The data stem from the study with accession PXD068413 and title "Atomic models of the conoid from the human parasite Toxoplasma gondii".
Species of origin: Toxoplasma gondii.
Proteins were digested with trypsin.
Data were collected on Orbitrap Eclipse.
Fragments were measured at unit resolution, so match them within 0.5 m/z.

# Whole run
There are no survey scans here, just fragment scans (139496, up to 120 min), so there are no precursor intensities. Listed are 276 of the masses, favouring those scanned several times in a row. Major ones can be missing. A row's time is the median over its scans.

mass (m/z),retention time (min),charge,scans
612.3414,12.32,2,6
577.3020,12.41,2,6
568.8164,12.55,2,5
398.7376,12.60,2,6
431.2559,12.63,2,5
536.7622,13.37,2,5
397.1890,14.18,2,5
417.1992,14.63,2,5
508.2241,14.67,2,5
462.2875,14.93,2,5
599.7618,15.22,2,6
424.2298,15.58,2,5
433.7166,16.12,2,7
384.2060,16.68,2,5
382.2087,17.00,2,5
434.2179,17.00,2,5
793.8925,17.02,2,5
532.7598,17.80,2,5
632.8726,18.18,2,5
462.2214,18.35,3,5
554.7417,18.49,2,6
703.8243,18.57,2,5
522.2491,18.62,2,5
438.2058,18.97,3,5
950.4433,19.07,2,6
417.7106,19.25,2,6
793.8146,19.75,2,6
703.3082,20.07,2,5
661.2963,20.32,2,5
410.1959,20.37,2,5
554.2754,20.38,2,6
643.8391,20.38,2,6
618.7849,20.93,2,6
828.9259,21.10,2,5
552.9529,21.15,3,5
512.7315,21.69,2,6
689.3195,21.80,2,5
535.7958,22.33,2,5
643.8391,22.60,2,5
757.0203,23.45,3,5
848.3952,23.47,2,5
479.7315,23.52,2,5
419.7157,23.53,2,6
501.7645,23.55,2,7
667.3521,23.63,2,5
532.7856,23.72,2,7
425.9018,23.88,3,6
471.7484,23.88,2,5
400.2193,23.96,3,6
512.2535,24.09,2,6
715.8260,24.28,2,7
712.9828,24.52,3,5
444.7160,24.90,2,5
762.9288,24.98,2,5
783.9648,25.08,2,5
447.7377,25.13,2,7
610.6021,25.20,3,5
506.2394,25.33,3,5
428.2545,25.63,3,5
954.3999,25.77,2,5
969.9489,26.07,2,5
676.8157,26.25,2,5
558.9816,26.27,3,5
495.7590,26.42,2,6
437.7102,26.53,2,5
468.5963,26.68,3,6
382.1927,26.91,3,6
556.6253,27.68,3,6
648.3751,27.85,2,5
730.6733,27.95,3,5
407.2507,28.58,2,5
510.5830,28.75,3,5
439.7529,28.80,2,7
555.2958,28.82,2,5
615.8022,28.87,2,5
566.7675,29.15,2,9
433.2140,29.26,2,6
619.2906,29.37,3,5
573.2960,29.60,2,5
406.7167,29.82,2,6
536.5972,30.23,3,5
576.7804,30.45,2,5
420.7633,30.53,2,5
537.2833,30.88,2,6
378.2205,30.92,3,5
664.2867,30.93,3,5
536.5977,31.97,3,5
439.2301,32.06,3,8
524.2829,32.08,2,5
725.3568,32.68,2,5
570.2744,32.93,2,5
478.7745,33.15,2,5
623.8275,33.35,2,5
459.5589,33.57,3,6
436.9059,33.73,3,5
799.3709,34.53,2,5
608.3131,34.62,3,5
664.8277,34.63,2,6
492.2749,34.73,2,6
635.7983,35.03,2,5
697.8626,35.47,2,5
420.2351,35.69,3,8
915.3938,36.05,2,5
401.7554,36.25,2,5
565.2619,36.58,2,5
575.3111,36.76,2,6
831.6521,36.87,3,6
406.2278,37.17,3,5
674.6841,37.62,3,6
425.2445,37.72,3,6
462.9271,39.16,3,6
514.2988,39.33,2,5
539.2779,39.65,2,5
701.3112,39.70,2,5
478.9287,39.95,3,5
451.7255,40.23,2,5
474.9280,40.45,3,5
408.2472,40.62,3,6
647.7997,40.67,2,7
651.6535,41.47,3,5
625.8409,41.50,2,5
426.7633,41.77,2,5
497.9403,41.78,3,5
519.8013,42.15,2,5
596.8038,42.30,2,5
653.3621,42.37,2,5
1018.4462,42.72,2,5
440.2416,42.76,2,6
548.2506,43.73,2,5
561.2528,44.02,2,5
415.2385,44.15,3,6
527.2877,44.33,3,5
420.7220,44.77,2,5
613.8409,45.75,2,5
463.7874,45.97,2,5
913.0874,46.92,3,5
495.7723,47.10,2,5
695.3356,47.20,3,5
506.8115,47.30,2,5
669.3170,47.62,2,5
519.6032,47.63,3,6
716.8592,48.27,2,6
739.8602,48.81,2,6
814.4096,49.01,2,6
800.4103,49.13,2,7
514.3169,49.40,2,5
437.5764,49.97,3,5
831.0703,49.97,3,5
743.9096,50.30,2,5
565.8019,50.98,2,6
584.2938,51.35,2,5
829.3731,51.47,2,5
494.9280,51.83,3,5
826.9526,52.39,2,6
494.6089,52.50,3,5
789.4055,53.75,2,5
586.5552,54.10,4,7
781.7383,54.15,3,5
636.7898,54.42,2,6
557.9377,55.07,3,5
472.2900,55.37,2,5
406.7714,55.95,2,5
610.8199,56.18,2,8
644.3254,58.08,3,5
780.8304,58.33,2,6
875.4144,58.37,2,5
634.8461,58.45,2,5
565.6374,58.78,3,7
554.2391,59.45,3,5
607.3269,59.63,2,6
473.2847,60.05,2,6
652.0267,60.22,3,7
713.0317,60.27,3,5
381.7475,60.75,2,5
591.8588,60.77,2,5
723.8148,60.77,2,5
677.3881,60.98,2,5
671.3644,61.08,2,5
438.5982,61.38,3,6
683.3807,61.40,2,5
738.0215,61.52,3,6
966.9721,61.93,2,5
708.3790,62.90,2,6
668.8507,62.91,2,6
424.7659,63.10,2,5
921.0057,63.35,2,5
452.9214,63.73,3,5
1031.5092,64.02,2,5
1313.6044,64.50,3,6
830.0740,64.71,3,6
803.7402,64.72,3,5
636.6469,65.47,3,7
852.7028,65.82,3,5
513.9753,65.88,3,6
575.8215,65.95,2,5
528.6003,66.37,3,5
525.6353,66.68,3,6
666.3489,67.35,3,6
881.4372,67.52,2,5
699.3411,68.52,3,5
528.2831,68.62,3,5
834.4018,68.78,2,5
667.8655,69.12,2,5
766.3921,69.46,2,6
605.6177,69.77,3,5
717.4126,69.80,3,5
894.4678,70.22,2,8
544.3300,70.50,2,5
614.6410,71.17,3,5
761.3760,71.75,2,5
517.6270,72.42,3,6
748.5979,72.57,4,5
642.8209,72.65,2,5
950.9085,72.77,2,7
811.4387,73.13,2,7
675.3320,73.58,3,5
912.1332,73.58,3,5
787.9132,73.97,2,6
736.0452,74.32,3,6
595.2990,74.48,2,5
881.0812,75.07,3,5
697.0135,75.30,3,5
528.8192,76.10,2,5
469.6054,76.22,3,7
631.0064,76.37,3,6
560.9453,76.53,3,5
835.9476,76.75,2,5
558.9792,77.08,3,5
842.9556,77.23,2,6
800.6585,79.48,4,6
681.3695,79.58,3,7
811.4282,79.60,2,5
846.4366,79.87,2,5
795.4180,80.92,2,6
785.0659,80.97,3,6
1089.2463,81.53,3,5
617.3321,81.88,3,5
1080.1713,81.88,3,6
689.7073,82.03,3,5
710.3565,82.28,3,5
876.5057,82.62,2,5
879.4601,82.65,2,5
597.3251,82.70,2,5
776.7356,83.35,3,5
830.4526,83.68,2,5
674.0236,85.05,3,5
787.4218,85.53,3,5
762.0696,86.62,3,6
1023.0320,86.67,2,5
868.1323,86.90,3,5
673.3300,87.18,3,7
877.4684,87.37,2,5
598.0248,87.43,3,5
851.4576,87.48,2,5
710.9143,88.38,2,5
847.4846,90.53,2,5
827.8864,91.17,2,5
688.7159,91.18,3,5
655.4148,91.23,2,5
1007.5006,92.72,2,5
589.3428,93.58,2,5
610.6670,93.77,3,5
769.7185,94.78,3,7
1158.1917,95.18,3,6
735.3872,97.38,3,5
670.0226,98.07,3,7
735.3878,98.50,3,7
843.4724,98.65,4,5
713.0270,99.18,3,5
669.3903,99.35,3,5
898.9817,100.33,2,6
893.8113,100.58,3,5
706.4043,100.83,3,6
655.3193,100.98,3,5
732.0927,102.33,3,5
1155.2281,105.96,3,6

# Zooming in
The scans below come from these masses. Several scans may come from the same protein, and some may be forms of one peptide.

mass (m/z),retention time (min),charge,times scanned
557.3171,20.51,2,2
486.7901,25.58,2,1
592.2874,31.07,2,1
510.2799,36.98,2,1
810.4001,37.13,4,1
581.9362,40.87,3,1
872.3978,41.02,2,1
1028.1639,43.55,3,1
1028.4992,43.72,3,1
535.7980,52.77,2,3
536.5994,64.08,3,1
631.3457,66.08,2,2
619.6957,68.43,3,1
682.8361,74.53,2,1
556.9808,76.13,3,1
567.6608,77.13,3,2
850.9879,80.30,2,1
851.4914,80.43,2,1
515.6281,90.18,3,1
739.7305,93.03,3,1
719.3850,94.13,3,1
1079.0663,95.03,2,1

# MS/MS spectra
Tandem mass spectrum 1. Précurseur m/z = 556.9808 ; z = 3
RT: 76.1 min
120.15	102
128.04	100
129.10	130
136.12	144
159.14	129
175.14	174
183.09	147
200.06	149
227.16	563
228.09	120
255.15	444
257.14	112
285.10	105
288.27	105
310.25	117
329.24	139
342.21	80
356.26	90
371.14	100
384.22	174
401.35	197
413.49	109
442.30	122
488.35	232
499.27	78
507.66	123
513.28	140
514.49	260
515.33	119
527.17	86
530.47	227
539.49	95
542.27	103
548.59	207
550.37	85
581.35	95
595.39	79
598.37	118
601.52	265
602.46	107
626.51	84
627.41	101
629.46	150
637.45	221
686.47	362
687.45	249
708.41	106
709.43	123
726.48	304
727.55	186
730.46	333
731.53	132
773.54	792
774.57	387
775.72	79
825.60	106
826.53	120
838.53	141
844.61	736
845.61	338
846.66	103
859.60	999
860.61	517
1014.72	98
Explained peaks: 175.14 is y1, 288.27 is y2, 401.35 is y3, 514.49 is y4, 629.46 is y5, 686.47 is y6, 773.54 is y7, 844.61 is y8, 329.24 is b3, 442.30 is b4, 598.37 is b6, 726.48 is b8, 825.60 is b9, 413.49 is b9^2, 183.09 is b2-17, 581.35 is b6-17, 708.41 is b8-18, 515.33 is y4 isotope, 727.55 is b8 isotope, 774.57 is y7 isotope, 845.61 is y8 isotope
Plausible peptides: {"AQELVGAGVASGDILLR": "secure"}
From: Uncharacterized protein (TGRH88_049240, A0A7J6JVE0)

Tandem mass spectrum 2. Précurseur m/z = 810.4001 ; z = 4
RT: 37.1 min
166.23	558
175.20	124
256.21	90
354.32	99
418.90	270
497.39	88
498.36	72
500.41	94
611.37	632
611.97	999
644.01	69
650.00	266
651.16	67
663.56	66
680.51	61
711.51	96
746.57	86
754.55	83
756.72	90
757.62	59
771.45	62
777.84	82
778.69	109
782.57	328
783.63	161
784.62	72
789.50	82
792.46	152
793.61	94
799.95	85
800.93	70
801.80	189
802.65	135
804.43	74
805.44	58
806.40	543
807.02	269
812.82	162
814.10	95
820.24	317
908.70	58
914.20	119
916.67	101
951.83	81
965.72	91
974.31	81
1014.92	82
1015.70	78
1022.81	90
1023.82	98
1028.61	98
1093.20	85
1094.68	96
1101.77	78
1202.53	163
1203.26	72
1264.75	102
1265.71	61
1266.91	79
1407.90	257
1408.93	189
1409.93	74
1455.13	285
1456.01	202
Explained peaks: 175.20 is y1, 166.23 is y2^2, 354.32 is y6^2, 418.90 is y7^2, 916.67 is y16^2, 611.37 is y16^3, 974.31 is y17^2, 650.00 is y17^3, 1023.82 is y18^2, 1101.77 is y20^2, 914.20 is y27^3, 1028.61 is y30^3, 500.41 is b4, 711.51 is b7, 782.57 is b8, 1094.68 is b12, 1407.90 is b15, 1202.53 is b24^2, 1266.91 is b25^2, 1455.13 is b29^2, 754.55 is a8, 1264.75 is y24^2 or a14, 783.63 is b8 isotope, 1408.93 is b15 isotope
Plausible peptides: {"RTEIPGGAPASGVVN(deam)GRPQNTLNDESSSDRR": "favoured", "RTEIPGGAPASGVVNGRPQNTLN(deam)DESSSDRR": "outside chance"}
The fragments leave the site open.
From: Uncharacterized protein (TGRH88_049240, A0A7J6JVE0), if the peptide is right

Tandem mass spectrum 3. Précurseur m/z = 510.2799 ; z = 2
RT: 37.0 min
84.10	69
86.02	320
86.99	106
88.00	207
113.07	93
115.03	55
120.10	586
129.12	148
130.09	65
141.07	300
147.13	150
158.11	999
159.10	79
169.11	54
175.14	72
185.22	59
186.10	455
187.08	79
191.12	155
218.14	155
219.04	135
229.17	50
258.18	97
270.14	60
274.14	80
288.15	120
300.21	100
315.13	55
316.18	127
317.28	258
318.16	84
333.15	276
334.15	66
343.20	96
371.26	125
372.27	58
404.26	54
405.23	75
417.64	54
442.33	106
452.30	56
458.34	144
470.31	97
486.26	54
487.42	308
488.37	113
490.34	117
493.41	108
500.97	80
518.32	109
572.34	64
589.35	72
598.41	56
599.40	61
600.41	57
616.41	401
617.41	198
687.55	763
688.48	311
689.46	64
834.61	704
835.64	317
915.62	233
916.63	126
Explained peaks: 147.13 is y1, 218.14 is y2, 317.28 is y3, 487.42 is y5, 616.41 is y6, 687.55 is y7, 834.61 is y8, 186.10 is b2, 333.15 is b3, 404.26 is b4, 129.12 is y1-18, 300.21 is y3-17, 470.31 is y5-17, 598.41 is y6-18, 599.40 is y6-17, 169.11 is b2-17, 315.13 is b3-18, 316.18 is b3-17, 572.34 is b6-18, 158.11 is a2, 86.02 is imm(L/I), 120.10 is imm(F), 488.37 is y5 isotope, 617.41 is y6 isotope, 688.48 is y7 isotope, 835.64 is y8 isotope
Plausible peptides: {"NAFAEGIVAK": "secure"}
From: Uncharacterized protein (TGRH88_049240, A0A7J6JVE0)

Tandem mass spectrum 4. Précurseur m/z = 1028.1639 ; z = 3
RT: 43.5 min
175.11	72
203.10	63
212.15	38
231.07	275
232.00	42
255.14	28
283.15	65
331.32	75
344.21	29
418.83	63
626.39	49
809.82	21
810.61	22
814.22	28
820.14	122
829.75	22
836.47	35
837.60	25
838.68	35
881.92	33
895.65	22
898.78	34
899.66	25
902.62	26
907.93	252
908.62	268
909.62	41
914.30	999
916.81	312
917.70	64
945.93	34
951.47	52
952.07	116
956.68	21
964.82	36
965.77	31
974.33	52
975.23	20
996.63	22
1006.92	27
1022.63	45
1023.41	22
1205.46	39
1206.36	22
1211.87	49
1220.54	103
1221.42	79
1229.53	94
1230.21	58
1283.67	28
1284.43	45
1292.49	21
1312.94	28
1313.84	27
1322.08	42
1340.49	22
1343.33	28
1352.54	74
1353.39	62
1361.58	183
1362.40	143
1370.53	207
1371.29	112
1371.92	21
Explained peaks: 175.11 is y1, 331.32 is y2, 418.83 is y7^2, 951.47 is y8, 916.81 is y16^2, 1229.53 is y23^2, 820.14 is y23^3, 1370.53 is y27^2, 231.07 is b2, 344.21 is b3, 626.39 is b7, 902.62 is b19^2, 203.10 is a2, 1220.54 is y23-18^2 or y23-17^2, 1361.58 is y27-18^2 or y27-17^2
Plausible peptides: {"TEIPGGAPASGVVN(deam)GRPQNTLNDESSSDRR": "favoured", "TEIPGGAPASGVVNGRPQNTLN(deam)DESSSDRR": "outside chance", "TEIPGGAPASGVVNGRPQN(deam)TLNDESSSDRR": "outside chance"}
The fragments leave the site open.
From: Uncharacterized protein (TGRH88_049240, A0A7J6JVE0), if the peptide is right

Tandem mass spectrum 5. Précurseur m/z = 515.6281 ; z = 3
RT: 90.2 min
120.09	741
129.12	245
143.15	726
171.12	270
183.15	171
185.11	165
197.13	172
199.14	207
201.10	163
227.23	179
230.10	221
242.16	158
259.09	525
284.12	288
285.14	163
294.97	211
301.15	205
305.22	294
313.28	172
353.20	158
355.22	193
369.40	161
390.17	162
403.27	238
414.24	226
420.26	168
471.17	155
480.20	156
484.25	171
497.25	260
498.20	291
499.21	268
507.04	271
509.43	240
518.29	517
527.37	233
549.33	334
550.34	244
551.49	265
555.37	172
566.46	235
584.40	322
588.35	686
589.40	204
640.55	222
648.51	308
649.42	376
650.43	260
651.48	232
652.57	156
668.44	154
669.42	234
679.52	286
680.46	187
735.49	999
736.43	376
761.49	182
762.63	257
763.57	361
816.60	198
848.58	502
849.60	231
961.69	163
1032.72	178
Explained peaks: 305.22 is y3, 420.26 is y4, 259.09 is y5^2, 588.35 is y6, 735.49 is y7, 848.58 is y8, 961.69 is y9, 1032.72 is y10, 171.12 is b2, 584.40 is b6, 129.12 is y1-18, 403.27 is y4-17, 143.15 is a2, 120.09 is imm(F), 589.40 is y6 isotope, 736.43 is y7 isotope, 849.60 is y8 isotope
Plausible peptides: {"GLLTQALLFAPDASK": "secure"}
From: Uncharacterized protein (TGRH88_049240, A0A7J6JVE0)

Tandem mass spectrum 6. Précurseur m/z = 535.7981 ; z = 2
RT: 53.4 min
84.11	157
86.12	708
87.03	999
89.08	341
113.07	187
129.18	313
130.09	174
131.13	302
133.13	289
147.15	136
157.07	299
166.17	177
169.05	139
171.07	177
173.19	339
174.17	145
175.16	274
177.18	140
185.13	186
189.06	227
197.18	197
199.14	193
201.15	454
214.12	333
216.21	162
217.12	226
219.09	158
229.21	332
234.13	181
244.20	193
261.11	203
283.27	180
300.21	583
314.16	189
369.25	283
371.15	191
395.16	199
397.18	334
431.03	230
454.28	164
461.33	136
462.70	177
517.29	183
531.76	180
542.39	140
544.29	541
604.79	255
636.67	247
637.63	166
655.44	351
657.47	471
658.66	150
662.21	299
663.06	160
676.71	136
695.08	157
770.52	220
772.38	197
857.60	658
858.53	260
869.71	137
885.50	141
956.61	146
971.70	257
Explained peaks: 147.15 is y1, 234.13 is y2, 397.18 is y3, 544.29 is y4, 657.47 is y5, 770.52 is y6, 857.60 is y7, 971.70 is y8, 214.12 is b2, 129.18 is y1-18, 216.21 is y2-18, 217.12 is y2-17, 197.18 is b2-17, 283.27 is b3-18, 86.12 is imm(L/I), 658.66 is y5 isotope, 858.53 is y7 isotope
Plausible peptides: {"VNSLIFYSK": "secure"}
From: Ribosomal protein S3, putative (TGME49_300615, A0A125YMX7)

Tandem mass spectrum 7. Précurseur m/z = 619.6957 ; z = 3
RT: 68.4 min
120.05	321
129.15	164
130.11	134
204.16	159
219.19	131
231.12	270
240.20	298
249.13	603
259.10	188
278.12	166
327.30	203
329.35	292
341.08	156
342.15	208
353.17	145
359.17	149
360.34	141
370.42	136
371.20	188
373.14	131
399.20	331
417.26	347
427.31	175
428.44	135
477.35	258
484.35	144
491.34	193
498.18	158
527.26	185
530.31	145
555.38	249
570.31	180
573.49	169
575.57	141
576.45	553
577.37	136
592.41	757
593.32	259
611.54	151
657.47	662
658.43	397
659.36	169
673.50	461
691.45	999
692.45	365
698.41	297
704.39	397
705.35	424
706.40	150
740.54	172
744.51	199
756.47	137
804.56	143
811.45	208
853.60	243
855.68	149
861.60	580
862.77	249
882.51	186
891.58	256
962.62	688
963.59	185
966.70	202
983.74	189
Explained peaks: 576.45 is y5, 673.50 is y6, 744.51 is y7, 891.58 is y8, 327.30 is b3, 740.54 is b7, 853.60 is b8, 427.31 is b8^2, 966.70 is b9, 129.15 is a1, 120.05 is imm(F), 577.37 is y5 isotope
Plausible peptides: {"RGLLTQALLFAPDASKR": "secure"}
From: Uncharacterized protein (TGRH88_049240, A0A7J6JVE0)

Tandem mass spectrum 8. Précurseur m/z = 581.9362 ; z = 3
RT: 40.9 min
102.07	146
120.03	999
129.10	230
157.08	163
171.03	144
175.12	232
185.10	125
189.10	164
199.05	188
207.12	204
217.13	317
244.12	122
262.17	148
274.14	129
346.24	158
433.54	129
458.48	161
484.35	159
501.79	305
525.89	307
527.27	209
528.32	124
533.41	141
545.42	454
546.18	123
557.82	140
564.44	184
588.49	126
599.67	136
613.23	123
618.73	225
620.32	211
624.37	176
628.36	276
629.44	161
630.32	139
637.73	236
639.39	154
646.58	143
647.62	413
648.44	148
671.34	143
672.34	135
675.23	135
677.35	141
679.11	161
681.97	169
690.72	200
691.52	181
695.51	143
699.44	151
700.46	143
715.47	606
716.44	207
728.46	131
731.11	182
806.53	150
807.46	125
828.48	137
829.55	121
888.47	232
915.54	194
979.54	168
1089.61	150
Explained peaks: 175.12 is y1, 262.17 is y2, 527.27 is y4, 628.36 is y5, 715.47 is y6, 828.48 is y7, 915.54 is y8, 458.48 is y8^2, 501.79 is y9^2, 1089.61 is y10, 545.42 is y10^2, 647.62 is y12^2, 217.13 is b2, 102.07 is a1, 189.10 is a2, 120.03 is imm(F), 716.44 is y6 isotope
Plausible peptides: {"ESFSGFSSSLSTHQSR": "secure"}
From: Nucleoporin FG repeat region protein (TGME49_306560, A0A125YIF1)

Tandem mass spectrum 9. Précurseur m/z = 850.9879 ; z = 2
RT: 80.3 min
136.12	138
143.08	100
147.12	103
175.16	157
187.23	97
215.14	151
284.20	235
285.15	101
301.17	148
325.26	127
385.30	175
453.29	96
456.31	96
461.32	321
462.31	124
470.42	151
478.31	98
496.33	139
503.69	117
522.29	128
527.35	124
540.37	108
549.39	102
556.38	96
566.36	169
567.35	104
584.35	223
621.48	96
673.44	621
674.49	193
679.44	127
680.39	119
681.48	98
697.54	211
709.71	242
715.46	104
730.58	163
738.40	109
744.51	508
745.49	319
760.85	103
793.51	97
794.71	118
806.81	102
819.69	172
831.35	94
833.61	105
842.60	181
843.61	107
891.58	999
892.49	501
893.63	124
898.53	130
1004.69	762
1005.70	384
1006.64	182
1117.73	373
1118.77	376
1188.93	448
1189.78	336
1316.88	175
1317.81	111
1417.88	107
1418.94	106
Compared with scan 5, the neutral mass is about 156.10 Da heavier. The peaks in common include that scan's b6. Shifted by that mass: scan 5's y3 to 461.32 (y4 here), y6 to 744.51 (y7 here), y7 to 891.58 (y8 here), y8 to 1004.69 (y9 here), y9 to 1117.73 (y10 here).
Explained peaks: 175.16 is y1, 461.32 is y4, 673.44 is y6, 744.51 is y7, 891.58 is y8, 1004.69 is y9, 1117.73 is y10, 1188.93 is y11, 1316.88 is y12, 1417.88 is y13, 709.71 is y13^2, 284.20 is b3, 385.30 is b4, 584.35 is b6, 697.54 is b7, 496.33 is b5-17, 566.36 is b6-18, 679.44 is b7-18, 793.51 is b8-17, 556.38 is a6, 462.31 is y4 isotope, 674.49 is y6 isotope, 745.49 is y7 isotope, 892.49 is y8 isotope, 1005.70 is y9 isotope, 1189.78 is y11 isotope, 1317.81 is y12 isotope, 1418.94 is y13 isotope
Plausible peptides: {"GLLTQALLFAPDASKR": "secure"}
From: Uncharacterized protein (TGRH88_049240, A0A7J6JVE0)

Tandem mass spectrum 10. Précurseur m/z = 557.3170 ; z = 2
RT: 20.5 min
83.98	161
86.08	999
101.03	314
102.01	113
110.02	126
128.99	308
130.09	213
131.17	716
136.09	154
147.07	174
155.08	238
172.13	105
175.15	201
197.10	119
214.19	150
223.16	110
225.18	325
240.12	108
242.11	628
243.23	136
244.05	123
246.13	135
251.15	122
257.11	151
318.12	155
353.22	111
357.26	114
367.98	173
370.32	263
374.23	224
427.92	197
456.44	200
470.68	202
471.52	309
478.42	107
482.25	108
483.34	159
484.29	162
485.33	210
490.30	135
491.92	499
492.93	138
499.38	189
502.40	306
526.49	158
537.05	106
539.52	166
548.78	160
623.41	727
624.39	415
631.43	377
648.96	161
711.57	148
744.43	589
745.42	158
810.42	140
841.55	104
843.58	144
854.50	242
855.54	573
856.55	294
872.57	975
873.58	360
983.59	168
Explained peaks: 147.07 is y1, 246.13 is y2, 374.23 is y3, 502.40 is y4, 631.43 is y5, 744.43 is y6, 872.57 is y7, 242.11 is b2, 370.32 is b3, 483.34 is b4, 357.26 is y3-17, 485.33 is y4-17, 855.54 is y7-17, 983.59 is y8-17, 225.18 is b2-17, 353.22 is b3-17, 214.19 is a2, 745.42 is y6 isotope, 856.55 is y7-17 isotope, 873.58 is y7 isotope
Plausible peptides: {"LQQLEQQVK": "secure"}
From: Nucleoporin FG repeat region protein (TGME49_306560, A0A125YIF1)

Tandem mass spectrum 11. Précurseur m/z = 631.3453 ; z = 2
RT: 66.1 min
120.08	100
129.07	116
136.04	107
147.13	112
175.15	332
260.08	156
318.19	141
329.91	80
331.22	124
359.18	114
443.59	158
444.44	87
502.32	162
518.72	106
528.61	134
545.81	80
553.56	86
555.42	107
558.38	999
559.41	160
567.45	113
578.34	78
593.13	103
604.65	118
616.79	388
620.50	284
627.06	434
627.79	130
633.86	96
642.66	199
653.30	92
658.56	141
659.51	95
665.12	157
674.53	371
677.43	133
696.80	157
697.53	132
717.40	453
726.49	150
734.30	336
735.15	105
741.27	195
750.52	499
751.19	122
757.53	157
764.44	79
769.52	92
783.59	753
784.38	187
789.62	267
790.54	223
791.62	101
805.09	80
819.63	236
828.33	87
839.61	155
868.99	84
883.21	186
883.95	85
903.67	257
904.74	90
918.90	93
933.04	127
Explained peaks: 147.13 is y1, 318.19 is y3, 677.43 is y6, 903.67 is y8, 260.08 is b3, 359.18 is b4, 567.45 is b6-18, 331.22 is a4, 904.74 is y8 isotope
Plausible peptides: {"GSDVIIM(ox)LVGNK": "favoured"}

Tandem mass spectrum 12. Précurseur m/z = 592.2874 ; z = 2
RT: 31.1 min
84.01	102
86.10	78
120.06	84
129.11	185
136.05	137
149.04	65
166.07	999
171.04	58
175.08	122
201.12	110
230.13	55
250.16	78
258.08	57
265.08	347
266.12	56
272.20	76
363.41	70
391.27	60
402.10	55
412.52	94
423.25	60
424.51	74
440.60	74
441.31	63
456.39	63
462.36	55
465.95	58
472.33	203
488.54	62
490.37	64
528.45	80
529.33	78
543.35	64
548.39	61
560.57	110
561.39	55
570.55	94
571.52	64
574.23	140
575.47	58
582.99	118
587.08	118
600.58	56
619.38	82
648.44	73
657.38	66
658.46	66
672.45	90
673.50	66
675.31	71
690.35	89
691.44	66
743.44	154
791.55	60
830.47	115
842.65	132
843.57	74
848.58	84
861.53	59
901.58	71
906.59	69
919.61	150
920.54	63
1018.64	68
Explained peaks: 166.07 is y1, 265.08 is y2, 423.25 is y4, 391.27 is b3, 490.37 is b4, 619.38 is b5, 690.35 is b6, 848.58 is b8, 919.61 is b9, 472.33 is b4-18, 672.45 is b6-18, 743.44 is b7-18, 830.47 is b8-18, 901.58 is b9-18, 462.36 is a4, 920.54 is b9 isotope
Plausible peptides: {"FDKVEAASAVM(ox)": "secure"}
From: V-ATPase subunit c' proteolipid, putative (TGME49_291310, A0A125YW44)

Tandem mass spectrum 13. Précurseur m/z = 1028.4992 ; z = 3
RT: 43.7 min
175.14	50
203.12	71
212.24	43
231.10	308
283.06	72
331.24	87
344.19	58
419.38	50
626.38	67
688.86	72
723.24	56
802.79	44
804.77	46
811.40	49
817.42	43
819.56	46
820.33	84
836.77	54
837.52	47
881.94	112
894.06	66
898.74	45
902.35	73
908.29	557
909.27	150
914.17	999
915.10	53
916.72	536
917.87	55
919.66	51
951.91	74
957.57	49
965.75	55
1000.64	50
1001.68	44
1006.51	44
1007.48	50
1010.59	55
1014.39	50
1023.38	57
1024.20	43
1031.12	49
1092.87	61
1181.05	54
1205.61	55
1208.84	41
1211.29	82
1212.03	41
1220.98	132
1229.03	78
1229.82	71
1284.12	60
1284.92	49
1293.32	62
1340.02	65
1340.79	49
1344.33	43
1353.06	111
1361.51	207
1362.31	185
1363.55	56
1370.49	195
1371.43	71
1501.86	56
Explained peaks: 175.14 is y1, 331.24 is y2, 916.72 is y16^2, 1229.03 is y23^2, 1293.32 is y25^2, 1370.49 is y27^2, 914.17 is y27^3, 231.10 is b2, 344.19 is b3, 626.38 is b7, 1220.98 is y23-17^2, 203.12 is a2, 1361.51 is y27-18^2 or y27-17^2
Plausible peptides: {"TEIPGGAPASGVVN(deam)GRPQNTLNDESSSDRR with an M+1 precursor": "uncertain"}
From: Uncharacterized protein (TGRH88_049240, A0A7J6JVE0), if the peptide is right

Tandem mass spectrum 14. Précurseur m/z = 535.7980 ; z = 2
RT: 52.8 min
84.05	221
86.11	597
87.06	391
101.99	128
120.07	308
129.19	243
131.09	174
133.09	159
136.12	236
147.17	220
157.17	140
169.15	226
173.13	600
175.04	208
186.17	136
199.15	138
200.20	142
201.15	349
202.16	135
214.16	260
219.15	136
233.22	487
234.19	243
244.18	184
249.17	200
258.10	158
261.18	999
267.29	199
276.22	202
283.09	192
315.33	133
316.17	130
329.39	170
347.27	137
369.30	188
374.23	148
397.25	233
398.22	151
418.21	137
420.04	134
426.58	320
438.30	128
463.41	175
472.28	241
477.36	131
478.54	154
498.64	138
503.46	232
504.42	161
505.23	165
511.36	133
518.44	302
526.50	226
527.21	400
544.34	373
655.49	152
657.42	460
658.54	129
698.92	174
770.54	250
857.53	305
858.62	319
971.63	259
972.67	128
Same precursor as scan 6. Shared peaks include that scan's y1, y2, y3, y4, y5, y6, y7 and y8.
Explained peaks: 147.17 is y1, 234.19 is y2, 397.25 is y3, 544.34 is y4, 657.42 is y5, 329.39 is y5^2, 770.54 is y6, 857.53 is y7, 971.63 is y8, 214.16 is b2, 129.19 is y1-18, 186.17 is a2, 527.21 is parent-18^2, 86.11 is imm(L/I), 120.07 is imm(F), 136.12 is imm(Y), 658.54 is y5 isotope, 972.67 is y8 isotope
Plausible peptides: {"VNSLIFYSK": "secure"}
From: Ribosomal protein S3, putative (TGME49_300615, A0A125YMX7)

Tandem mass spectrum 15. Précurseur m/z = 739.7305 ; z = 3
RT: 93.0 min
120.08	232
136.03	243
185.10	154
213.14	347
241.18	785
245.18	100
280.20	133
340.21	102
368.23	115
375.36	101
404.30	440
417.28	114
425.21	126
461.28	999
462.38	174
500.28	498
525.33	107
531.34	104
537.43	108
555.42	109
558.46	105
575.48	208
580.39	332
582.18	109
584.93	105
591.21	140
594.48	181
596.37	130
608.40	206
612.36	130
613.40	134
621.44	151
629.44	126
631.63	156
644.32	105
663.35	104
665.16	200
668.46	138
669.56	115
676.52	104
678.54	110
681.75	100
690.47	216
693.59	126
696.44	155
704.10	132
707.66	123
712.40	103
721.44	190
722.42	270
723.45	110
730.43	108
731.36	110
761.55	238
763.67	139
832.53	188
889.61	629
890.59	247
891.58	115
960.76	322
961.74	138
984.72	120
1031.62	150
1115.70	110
Explained peaks: 375.36 is y3, 462.38 is y4, 575.48 is y5, 690.47 is y6, 761.55 is y7, 832.53 is y8, 889.61 is y9, 960.76 is y10, 1031.62 is y11, 1115.70 is b11, 629.44 is b13^2, 665.16 is b14^2, 693.59 is b15^2, 584.93 is b12-18^2, 558.46 is b11^2 or y5-17, 890.59 is y9 isotope, 961.74 is y10 isotope
Plausible peptides: {"ALVQLSSSLTDAAAGAADLSSLR": "secure"}
From: Uncharacterized protein (TGME49_310730, A0A125YQ26)

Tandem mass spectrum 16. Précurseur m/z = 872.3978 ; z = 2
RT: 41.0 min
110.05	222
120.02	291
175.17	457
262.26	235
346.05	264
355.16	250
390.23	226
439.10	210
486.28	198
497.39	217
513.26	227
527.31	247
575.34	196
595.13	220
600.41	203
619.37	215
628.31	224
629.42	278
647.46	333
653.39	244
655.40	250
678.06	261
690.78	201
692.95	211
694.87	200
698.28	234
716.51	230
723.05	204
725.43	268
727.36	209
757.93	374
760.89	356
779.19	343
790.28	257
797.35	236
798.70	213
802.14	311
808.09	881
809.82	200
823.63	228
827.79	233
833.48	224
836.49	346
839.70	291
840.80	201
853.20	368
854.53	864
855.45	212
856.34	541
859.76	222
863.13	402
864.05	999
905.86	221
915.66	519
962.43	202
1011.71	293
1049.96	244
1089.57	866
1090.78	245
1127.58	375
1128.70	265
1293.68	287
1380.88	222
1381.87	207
Same neutral mass as scan 8, at another charge and at about the same time. The peaks in common include that scan's y1, y2, y4, y5, y8, y10 and y12^2.
Explained peaks: 175.17 is y1, 262.26 is y2, 390.23 is y3, 527.31 is y4, 628.31 is y5, 915.66 is y8, 1089.57 is y10, 1293.68 is y12, 647.46 is y12^2, 1380.88 is y13, 690.78 is y13^2, 808.09 is y15^2, 655.40 is b6, 678.06 is b13^2, 698.28 is y6-17, 346.05 is b3-18, 863.13 is parent-18^2, 110.05 is imm(H), 120.02 is imm(F), 1381.87 is y13 isotope
Plausible peptides: {"ESFSGFSSSLSTHQSR": "secure"}
From: Nucleoporin FG repeat region protein (TGME49_306560, A0A125YIF1)

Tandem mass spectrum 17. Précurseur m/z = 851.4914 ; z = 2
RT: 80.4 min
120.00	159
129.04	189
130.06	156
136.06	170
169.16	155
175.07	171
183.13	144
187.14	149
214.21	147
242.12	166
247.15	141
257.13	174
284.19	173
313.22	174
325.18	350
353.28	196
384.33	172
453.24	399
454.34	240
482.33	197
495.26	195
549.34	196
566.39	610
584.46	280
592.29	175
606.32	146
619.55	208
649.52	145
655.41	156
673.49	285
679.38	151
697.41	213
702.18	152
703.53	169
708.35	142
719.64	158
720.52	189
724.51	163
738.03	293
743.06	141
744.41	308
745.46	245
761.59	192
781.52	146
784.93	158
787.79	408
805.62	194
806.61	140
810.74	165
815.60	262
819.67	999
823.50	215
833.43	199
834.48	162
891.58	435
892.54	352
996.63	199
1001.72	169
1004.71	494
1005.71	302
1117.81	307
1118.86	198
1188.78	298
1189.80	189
Explained peaks: 673.49 is y6, 744.41 is y7, 891.58 is y8, 1004.71 is y9, 1117.81 is y10, 1188.78 is y11, 284.19 is b3, 584.46 is b6, 697.41 is b7, 810.74 is b8, 655.41 is y6-18, 566.39 is b6-18, 1005.71 is y9 isotope, 1118.86 is y10 isotope, 1189.80 is y11 isotope
Plausible peptides: {"GLLTQALLFAPDASKR with an M+1 precursor": "secure"}
From: Uncharacterized protein (TGRH88_049240, A0A7J6JVE0)

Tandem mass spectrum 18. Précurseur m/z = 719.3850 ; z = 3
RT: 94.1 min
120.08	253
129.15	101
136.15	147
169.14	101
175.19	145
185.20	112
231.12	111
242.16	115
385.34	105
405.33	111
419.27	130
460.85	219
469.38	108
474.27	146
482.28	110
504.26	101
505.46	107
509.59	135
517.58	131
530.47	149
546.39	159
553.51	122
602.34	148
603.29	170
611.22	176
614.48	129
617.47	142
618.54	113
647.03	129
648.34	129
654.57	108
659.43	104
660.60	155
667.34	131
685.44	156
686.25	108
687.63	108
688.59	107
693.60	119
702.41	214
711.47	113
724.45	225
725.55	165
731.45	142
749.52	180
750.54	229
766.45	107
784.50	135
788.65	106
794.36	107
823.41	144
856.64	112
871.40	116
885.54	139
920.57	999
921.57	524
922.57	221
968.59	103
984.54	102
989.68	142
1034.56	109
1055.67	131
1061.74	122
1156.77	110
Explained peaks: 175.19 is y1, 482.28 is y4, 611.22 is y5, 724.45 is y6, 823.41 is y7, 920.57 is y8, 460.85 is y8^2, 517.58 is y9^2, 603.29 is y11^2, 242.16 is b2, 405.33 is b3, 504.26 is b4, 617.47 is b5, 731.45 is b6, 667.34 is b12^2, 1034.56 is b9-18, 136.15 is imm(Y), 921.57 is y8 isotope
Plausible peptides: {"IQYVLNGYTALPVLEGYSR": "secure"}
From: Uncharacterized protein (TGRH88_049240, A0A7J6JVE0)

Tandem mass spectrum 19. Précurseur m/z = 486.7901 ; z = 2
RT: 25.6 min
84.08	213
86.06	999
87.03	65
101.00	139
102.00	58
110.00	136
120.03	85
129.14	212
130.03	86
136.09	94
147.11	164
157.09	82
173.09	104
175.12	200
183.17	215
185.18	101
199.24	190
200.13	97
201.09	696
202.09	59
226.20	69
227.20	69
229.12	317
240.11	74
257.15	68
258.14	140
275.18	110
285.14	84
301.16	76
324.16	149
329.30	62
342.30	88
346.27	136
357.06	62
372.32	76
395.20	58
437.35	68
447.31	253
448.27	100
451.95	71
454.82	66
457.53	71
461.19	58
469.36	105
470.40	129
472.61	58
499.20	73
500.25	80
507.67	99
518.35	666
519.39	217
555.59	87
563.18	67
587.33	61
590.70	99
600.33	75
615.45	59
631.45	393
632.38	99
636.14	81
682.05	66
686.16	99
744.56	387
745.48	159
Explained peaks: 147.11 is y1, 275.18 is y2, 346.27 is y3, 447.31 is y4, 518.35 is y5, 631.45 is y6, 744.56 is y7, 229.12 is b2, 342.30 is b3, 129.14 is y1-18, 257.15 is y2-18, 258.14 is y2-17, 329.30 is y3-17, 324.16 is b3-18, 437.35 is b4-18, 201.09 is a2, 86.06 is imm(L/I), 448.27 is y4 isotope, 519.39 is y5 isotope, 632.38 is y6 isotope, 745.48 is y7 isotope
Plausible peptides: {"EVLLATAQK": "secure"}
From: Nucleoporin FG repeat region protein (TGME49_306560, A0A125YIF1)

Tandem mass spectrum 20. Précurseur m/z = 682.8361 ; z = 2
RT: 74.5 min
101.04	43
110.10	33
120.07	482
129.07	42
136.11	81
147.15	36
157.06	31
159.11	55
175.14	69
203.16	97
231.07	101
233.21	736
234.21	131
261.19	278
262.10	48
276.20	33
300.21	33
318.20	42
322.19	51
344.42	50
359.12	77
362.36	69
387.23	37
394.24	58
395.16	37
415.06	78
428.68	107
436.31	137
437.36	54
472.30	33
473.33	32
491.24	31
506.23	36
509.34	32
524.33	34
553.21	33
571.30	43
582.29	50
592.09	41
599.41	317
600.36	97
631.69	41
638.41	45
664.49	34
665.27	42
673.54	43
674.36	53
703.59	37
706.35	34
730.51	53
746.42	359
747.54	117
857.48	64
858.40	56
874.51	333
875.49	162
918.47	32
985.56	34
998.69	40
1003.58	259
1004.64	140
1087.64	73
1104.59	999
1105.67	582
Explained peaks: 175.14 is y1, 322.19 is y2, 436.31 is y3, 599.41 is y4, 746.42 is y5, 874.51 is y6, 1003.58 is y7, 1104.59 is y8, 261.19 is b2, 362.36 is b3, 491.24 is b4, 582.29 is y4-17, 857.48 is y6-17, 985.56 is y7-18, 1087.64 is y8-17, 233.21 is a2, 136.11 is imm(Y), 437.36 is y3 isotope, 600.36 is y4 isotope, 747.54 is y5 isotope, 875.49 is y6 isotope, 1004.64 is y7 isotope, 1105.67 is y8 isotope
Plausible peptides: {"FITEQFYNFR": "secure"}
From: Uncharacterized protein (TGRH88_049240, A0A7J6JVE0)

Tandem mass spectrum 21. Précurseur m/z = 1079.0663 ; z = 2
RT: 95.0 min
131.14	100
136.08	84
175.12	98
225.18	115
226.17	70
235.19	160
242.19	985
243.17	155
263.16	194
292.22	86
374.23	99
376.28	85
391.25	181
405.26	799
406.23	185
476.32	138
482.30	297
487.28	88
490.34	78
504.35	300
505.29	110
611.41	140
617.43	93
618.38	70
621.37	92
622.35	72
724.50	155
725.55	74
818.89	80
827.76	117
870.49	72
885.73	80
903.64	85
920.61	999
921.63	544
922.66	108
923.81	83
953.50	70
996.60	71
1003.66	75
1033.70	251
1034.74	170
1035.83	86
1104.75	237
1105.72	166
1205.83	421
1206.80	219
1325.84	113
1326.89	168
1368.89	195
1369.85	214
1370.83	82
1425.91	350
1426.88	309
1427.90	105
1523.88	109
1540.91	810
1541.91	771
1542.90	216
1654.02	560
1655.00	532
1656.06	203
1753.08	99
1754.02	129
Relative to scan 18, the neutral mass is about 0.98 Da heavier. The peaks in common include scan 18's b3, b4, b5, y1, y4, y5, y6 and y8.
Explained peaks: 175.12 is y1, 482.30 is y4, 611.41 is y5, 724.50 is y6, 920.61 is y8, 1033.70 is y9, 1104.75 is y10, 1205.83 is y11, 1368.89 is y12, 1425.91 is y13, 1540.91 is y14, 1654.02 is y15, 827.76 is y15^2, 1753.08 is y16, 242.19 is b2, 405.26 is b3, 504.35 is b4, 617.43 is b5, 903.64 is y8-17, 1523.88 is y14-17, 225.18 is b2-17, 487.28 is b4-17, 476.32 is a4, 136.08 is imm(Y), 406.23 is b3 isotope, 505.29 is b4 isotope, 725.55 is y6 isotope, 921.63 is y8 isotope, 1034.74 is y9 isotope, 1105.72 is y10 isotope, 1206.80 is y11 isotope, 1426.88 is y13 isotope, 1541.91 is y14 isotope, 1655.00 is y15 isotope, 1754.02 is y16 isotope
Plausible peptides: {"IQYVLN(deam)GYTALPVLEGYSR": "probable"}
From: Uncharacterized protein (TGRH88_049240, A0A7J6JVE0)

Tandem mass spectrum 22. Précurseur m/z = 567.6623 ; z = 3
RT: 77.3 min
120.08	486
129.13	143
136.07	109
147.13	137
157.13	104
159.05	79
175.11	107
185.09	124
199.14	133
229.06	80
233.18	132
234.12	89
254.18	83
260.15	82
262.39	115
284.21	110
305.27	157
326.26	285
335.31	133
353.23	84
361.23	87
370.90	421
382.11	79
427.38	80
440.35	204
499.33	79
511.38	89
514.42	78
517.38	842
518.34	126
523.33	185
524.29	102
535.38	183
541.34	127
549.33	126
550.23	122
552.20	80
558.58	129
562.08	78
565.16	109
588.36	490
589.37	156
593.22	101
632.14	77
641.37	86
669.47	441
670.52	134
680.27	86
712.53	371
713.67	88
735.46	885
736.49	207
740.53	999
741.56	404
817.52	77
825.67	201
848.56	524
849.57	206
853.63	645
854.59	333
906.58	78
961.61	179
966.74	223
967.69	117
Compared with scan 7, the neutral mass is about 156.10 Da lighter. The peaks in common include scan 7's b7, b8, b8^2 and b9. Shifted by that mass: that scan's y6 to 517.38 (y5 here), y7 to 588.36 (y6 here), y8 to 735.46 (y7 here).
Explained peaks: 147.13 is y1, 305.27 is y3, 517.38 is y5, 588.36 is y6, 735.46 is y7, 848.56 is y8, 961.61 is y9, 440.35 is b4, 541.34 is b5, 669.47 is b6, 335.31 is b6^2, 740.53 is b7, 370.90 is b7^2, 853.63 is b8, 427.38 is b8^2, 966.74 is b9, 593.22 is b11^2, 499.33 is y5-18, 712.53 is a7, 129.13 is y1-18 or a1, 562.08 is parent-18^3, 120.08 is imm(F), 518.34 is y5 isotope, 589.37 is y6 isotope, 670.52 is b6 isotope, 736.49 is y7 isotope, 741.56 is b7 isotope, 849.57 is y8 isotope, 854.59 is b8 isotope, 967.69 is b9 isotope
Plausible peptides: {"RGLLTQALLFAPDASK": "secure"}
From: Uncharacterized protein (TGRH88_049240, A0A7J6JVE0)

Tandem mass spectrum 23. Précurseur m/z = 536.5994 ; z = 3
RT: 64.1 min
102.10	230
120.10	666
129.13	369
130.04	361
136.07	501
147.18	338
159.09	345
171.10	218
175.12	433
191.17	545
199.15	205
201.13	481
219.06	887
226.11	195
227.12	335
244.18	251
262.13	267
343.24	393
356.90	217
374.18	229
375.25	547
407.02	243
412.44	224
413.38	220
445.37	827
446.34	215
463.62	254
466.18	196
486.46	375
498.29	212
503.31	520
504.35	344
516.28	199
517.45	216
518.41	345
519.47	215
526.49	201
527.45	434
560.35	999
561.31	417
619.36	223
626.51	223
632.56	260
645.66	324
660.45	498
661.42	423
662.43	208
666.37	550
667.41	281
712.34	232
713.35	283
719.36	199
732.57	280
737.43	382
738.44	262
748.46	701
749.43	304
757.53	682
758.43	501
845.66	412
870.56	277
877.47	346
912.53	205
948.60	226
Explained peaks: 175.12 is y1, 374.18 is y3, 445.37 is y4, 560.35 is y5, 661.42 is y6, 748.46 is y7, 877.47 is y8, 948.60 is y9, 660.45 is b6, 201.13 is b2-18, 191.17 is a2, 120.10 is imm(F), 159.09 is imm(W), 446.34 is y4 isotope, 662.43 is y6 isotope, 749.43 is y7 isotope
Plausible peptides: {"AFVWGVAESTDAAQR": "secure"}
From: Uncharacterized protein (TGRH88_049240, A0A7J6JVE0)

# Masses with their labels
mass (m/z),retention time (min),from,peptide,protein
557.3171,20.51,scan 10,LQQLEQQVK,Nucleoporin FG repeat region protein (A0A125YIF1)
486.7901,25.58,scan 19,EVLLATAQK,Nucleoporin FG repeat region protein (A0A125YIF1)
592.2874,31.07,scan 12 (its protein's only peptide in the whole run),FDKVEAASAVM(ox),"V-ATPase subunit c' proteolipid, putative (A0A125YW44) (rests on one peptide)"
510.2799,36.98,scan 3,NAFAEGIVAK,Uncharacterized protein (A0A7J6JVE0)
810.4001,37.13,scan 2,RTEIPGGAPASGVVN(deam)GRPQNTLNDESSSDRR (uncertain),"Uncharacterized protein (A0A7J6JVE0), if the peptide is right"
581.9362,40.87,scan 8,ESFSGFSSSLSTHQSR,Nucleoporin FG repeat region protein (A0A125YIF1)
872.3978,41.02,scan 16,ESFSGFSSSLSTHQSR,Nucleoporin FG repeat region protein (A0A125YIF1)
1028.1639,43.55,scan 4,TEIPGGAPASGVVN(deam)GRPQNTLNDESSSDRR (uncertain),"Uncharacterized protein (A0A7J6JVE0), if the peptide is right"
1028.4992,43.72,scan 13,TEIPGGAPASGVVN(deam)GRPQNTLNDESSSDRR with an M+1 precursor (uncertain),"Uncharacterized protein (A0A7J6JVE0), if the peptide is right"
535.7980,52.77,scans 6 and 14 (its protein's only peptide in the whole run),VNSLIFYSK,"Ribosomal protein S3, putative (A0A125YMX7) (rests on one peptide)"
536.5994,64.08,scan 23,AFVWGVAESTDAAQR,Uncharacterized protein (A0A7J6JVE0)
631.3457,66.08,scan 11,GSDVIIM(ox)LVGNK (uncertain),-
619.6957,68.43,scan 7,RGLLTQALLFAPDASKR,Uncharacterized protein (A0A7J6JVE0)
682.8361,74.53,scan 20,FITEQFYNFR,Uncharacterized protein (A0A7J6JVE0)
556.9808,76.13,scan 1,AQELVGAGVASGDILLR,Uncharacterized protein (A0A7J6JVE0)
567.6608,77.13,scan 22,RGLLTQALLFAPDASK,Uncharacterized protein (A0A7J6JVE0)
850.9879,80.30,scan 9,GLLTQALLFAPDASKR,Uncharacterized protein (A0A7J6JVE0)
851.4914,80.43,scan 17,GLLTQALLFAPDASKR with an M+1 precursor,Uncharacterized protein (A0A7J6JVE0)
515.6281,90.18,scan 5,GLLTQALLFAPDASK,Uncharacterized protein (A0A7J6JVE0)
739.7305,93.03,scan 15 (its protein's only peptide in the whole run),ALVQLSSSLTDAAAGAADLSSLR,Uncharacterized protein (A0A125YQ26) (rests on one peptide)
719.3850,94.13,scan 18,IQYVLNGYTALPVLEGYSR,Uncharacterized protein (A0A7J6JVE0)
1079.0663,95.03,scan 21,IQYVLN(deam)GYTALPVLEGYSR,Uncharacterized protein (A0A7J6JVE0)

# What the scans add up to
- Scans 1, 3, 5, 7, 9, 17, 18, 20, 21, 22 and 23: 9 peptides of Uncharacterized protein (TGRH88_049240, A0A7J6JVE0). These scans cover residues 55-64, 106-120, 128-173 and 262-278 of its 314 residues. Scans 2, 4 and 13 may belong here too.
- Scans 8, 10, 16 and 19: 3 peptides of Nucleoporin FG repeat region protein (TGME49_306560, A0A125YIF1). These scans cover residues 230-245, 338-346 and 396-404 of its 698 residues.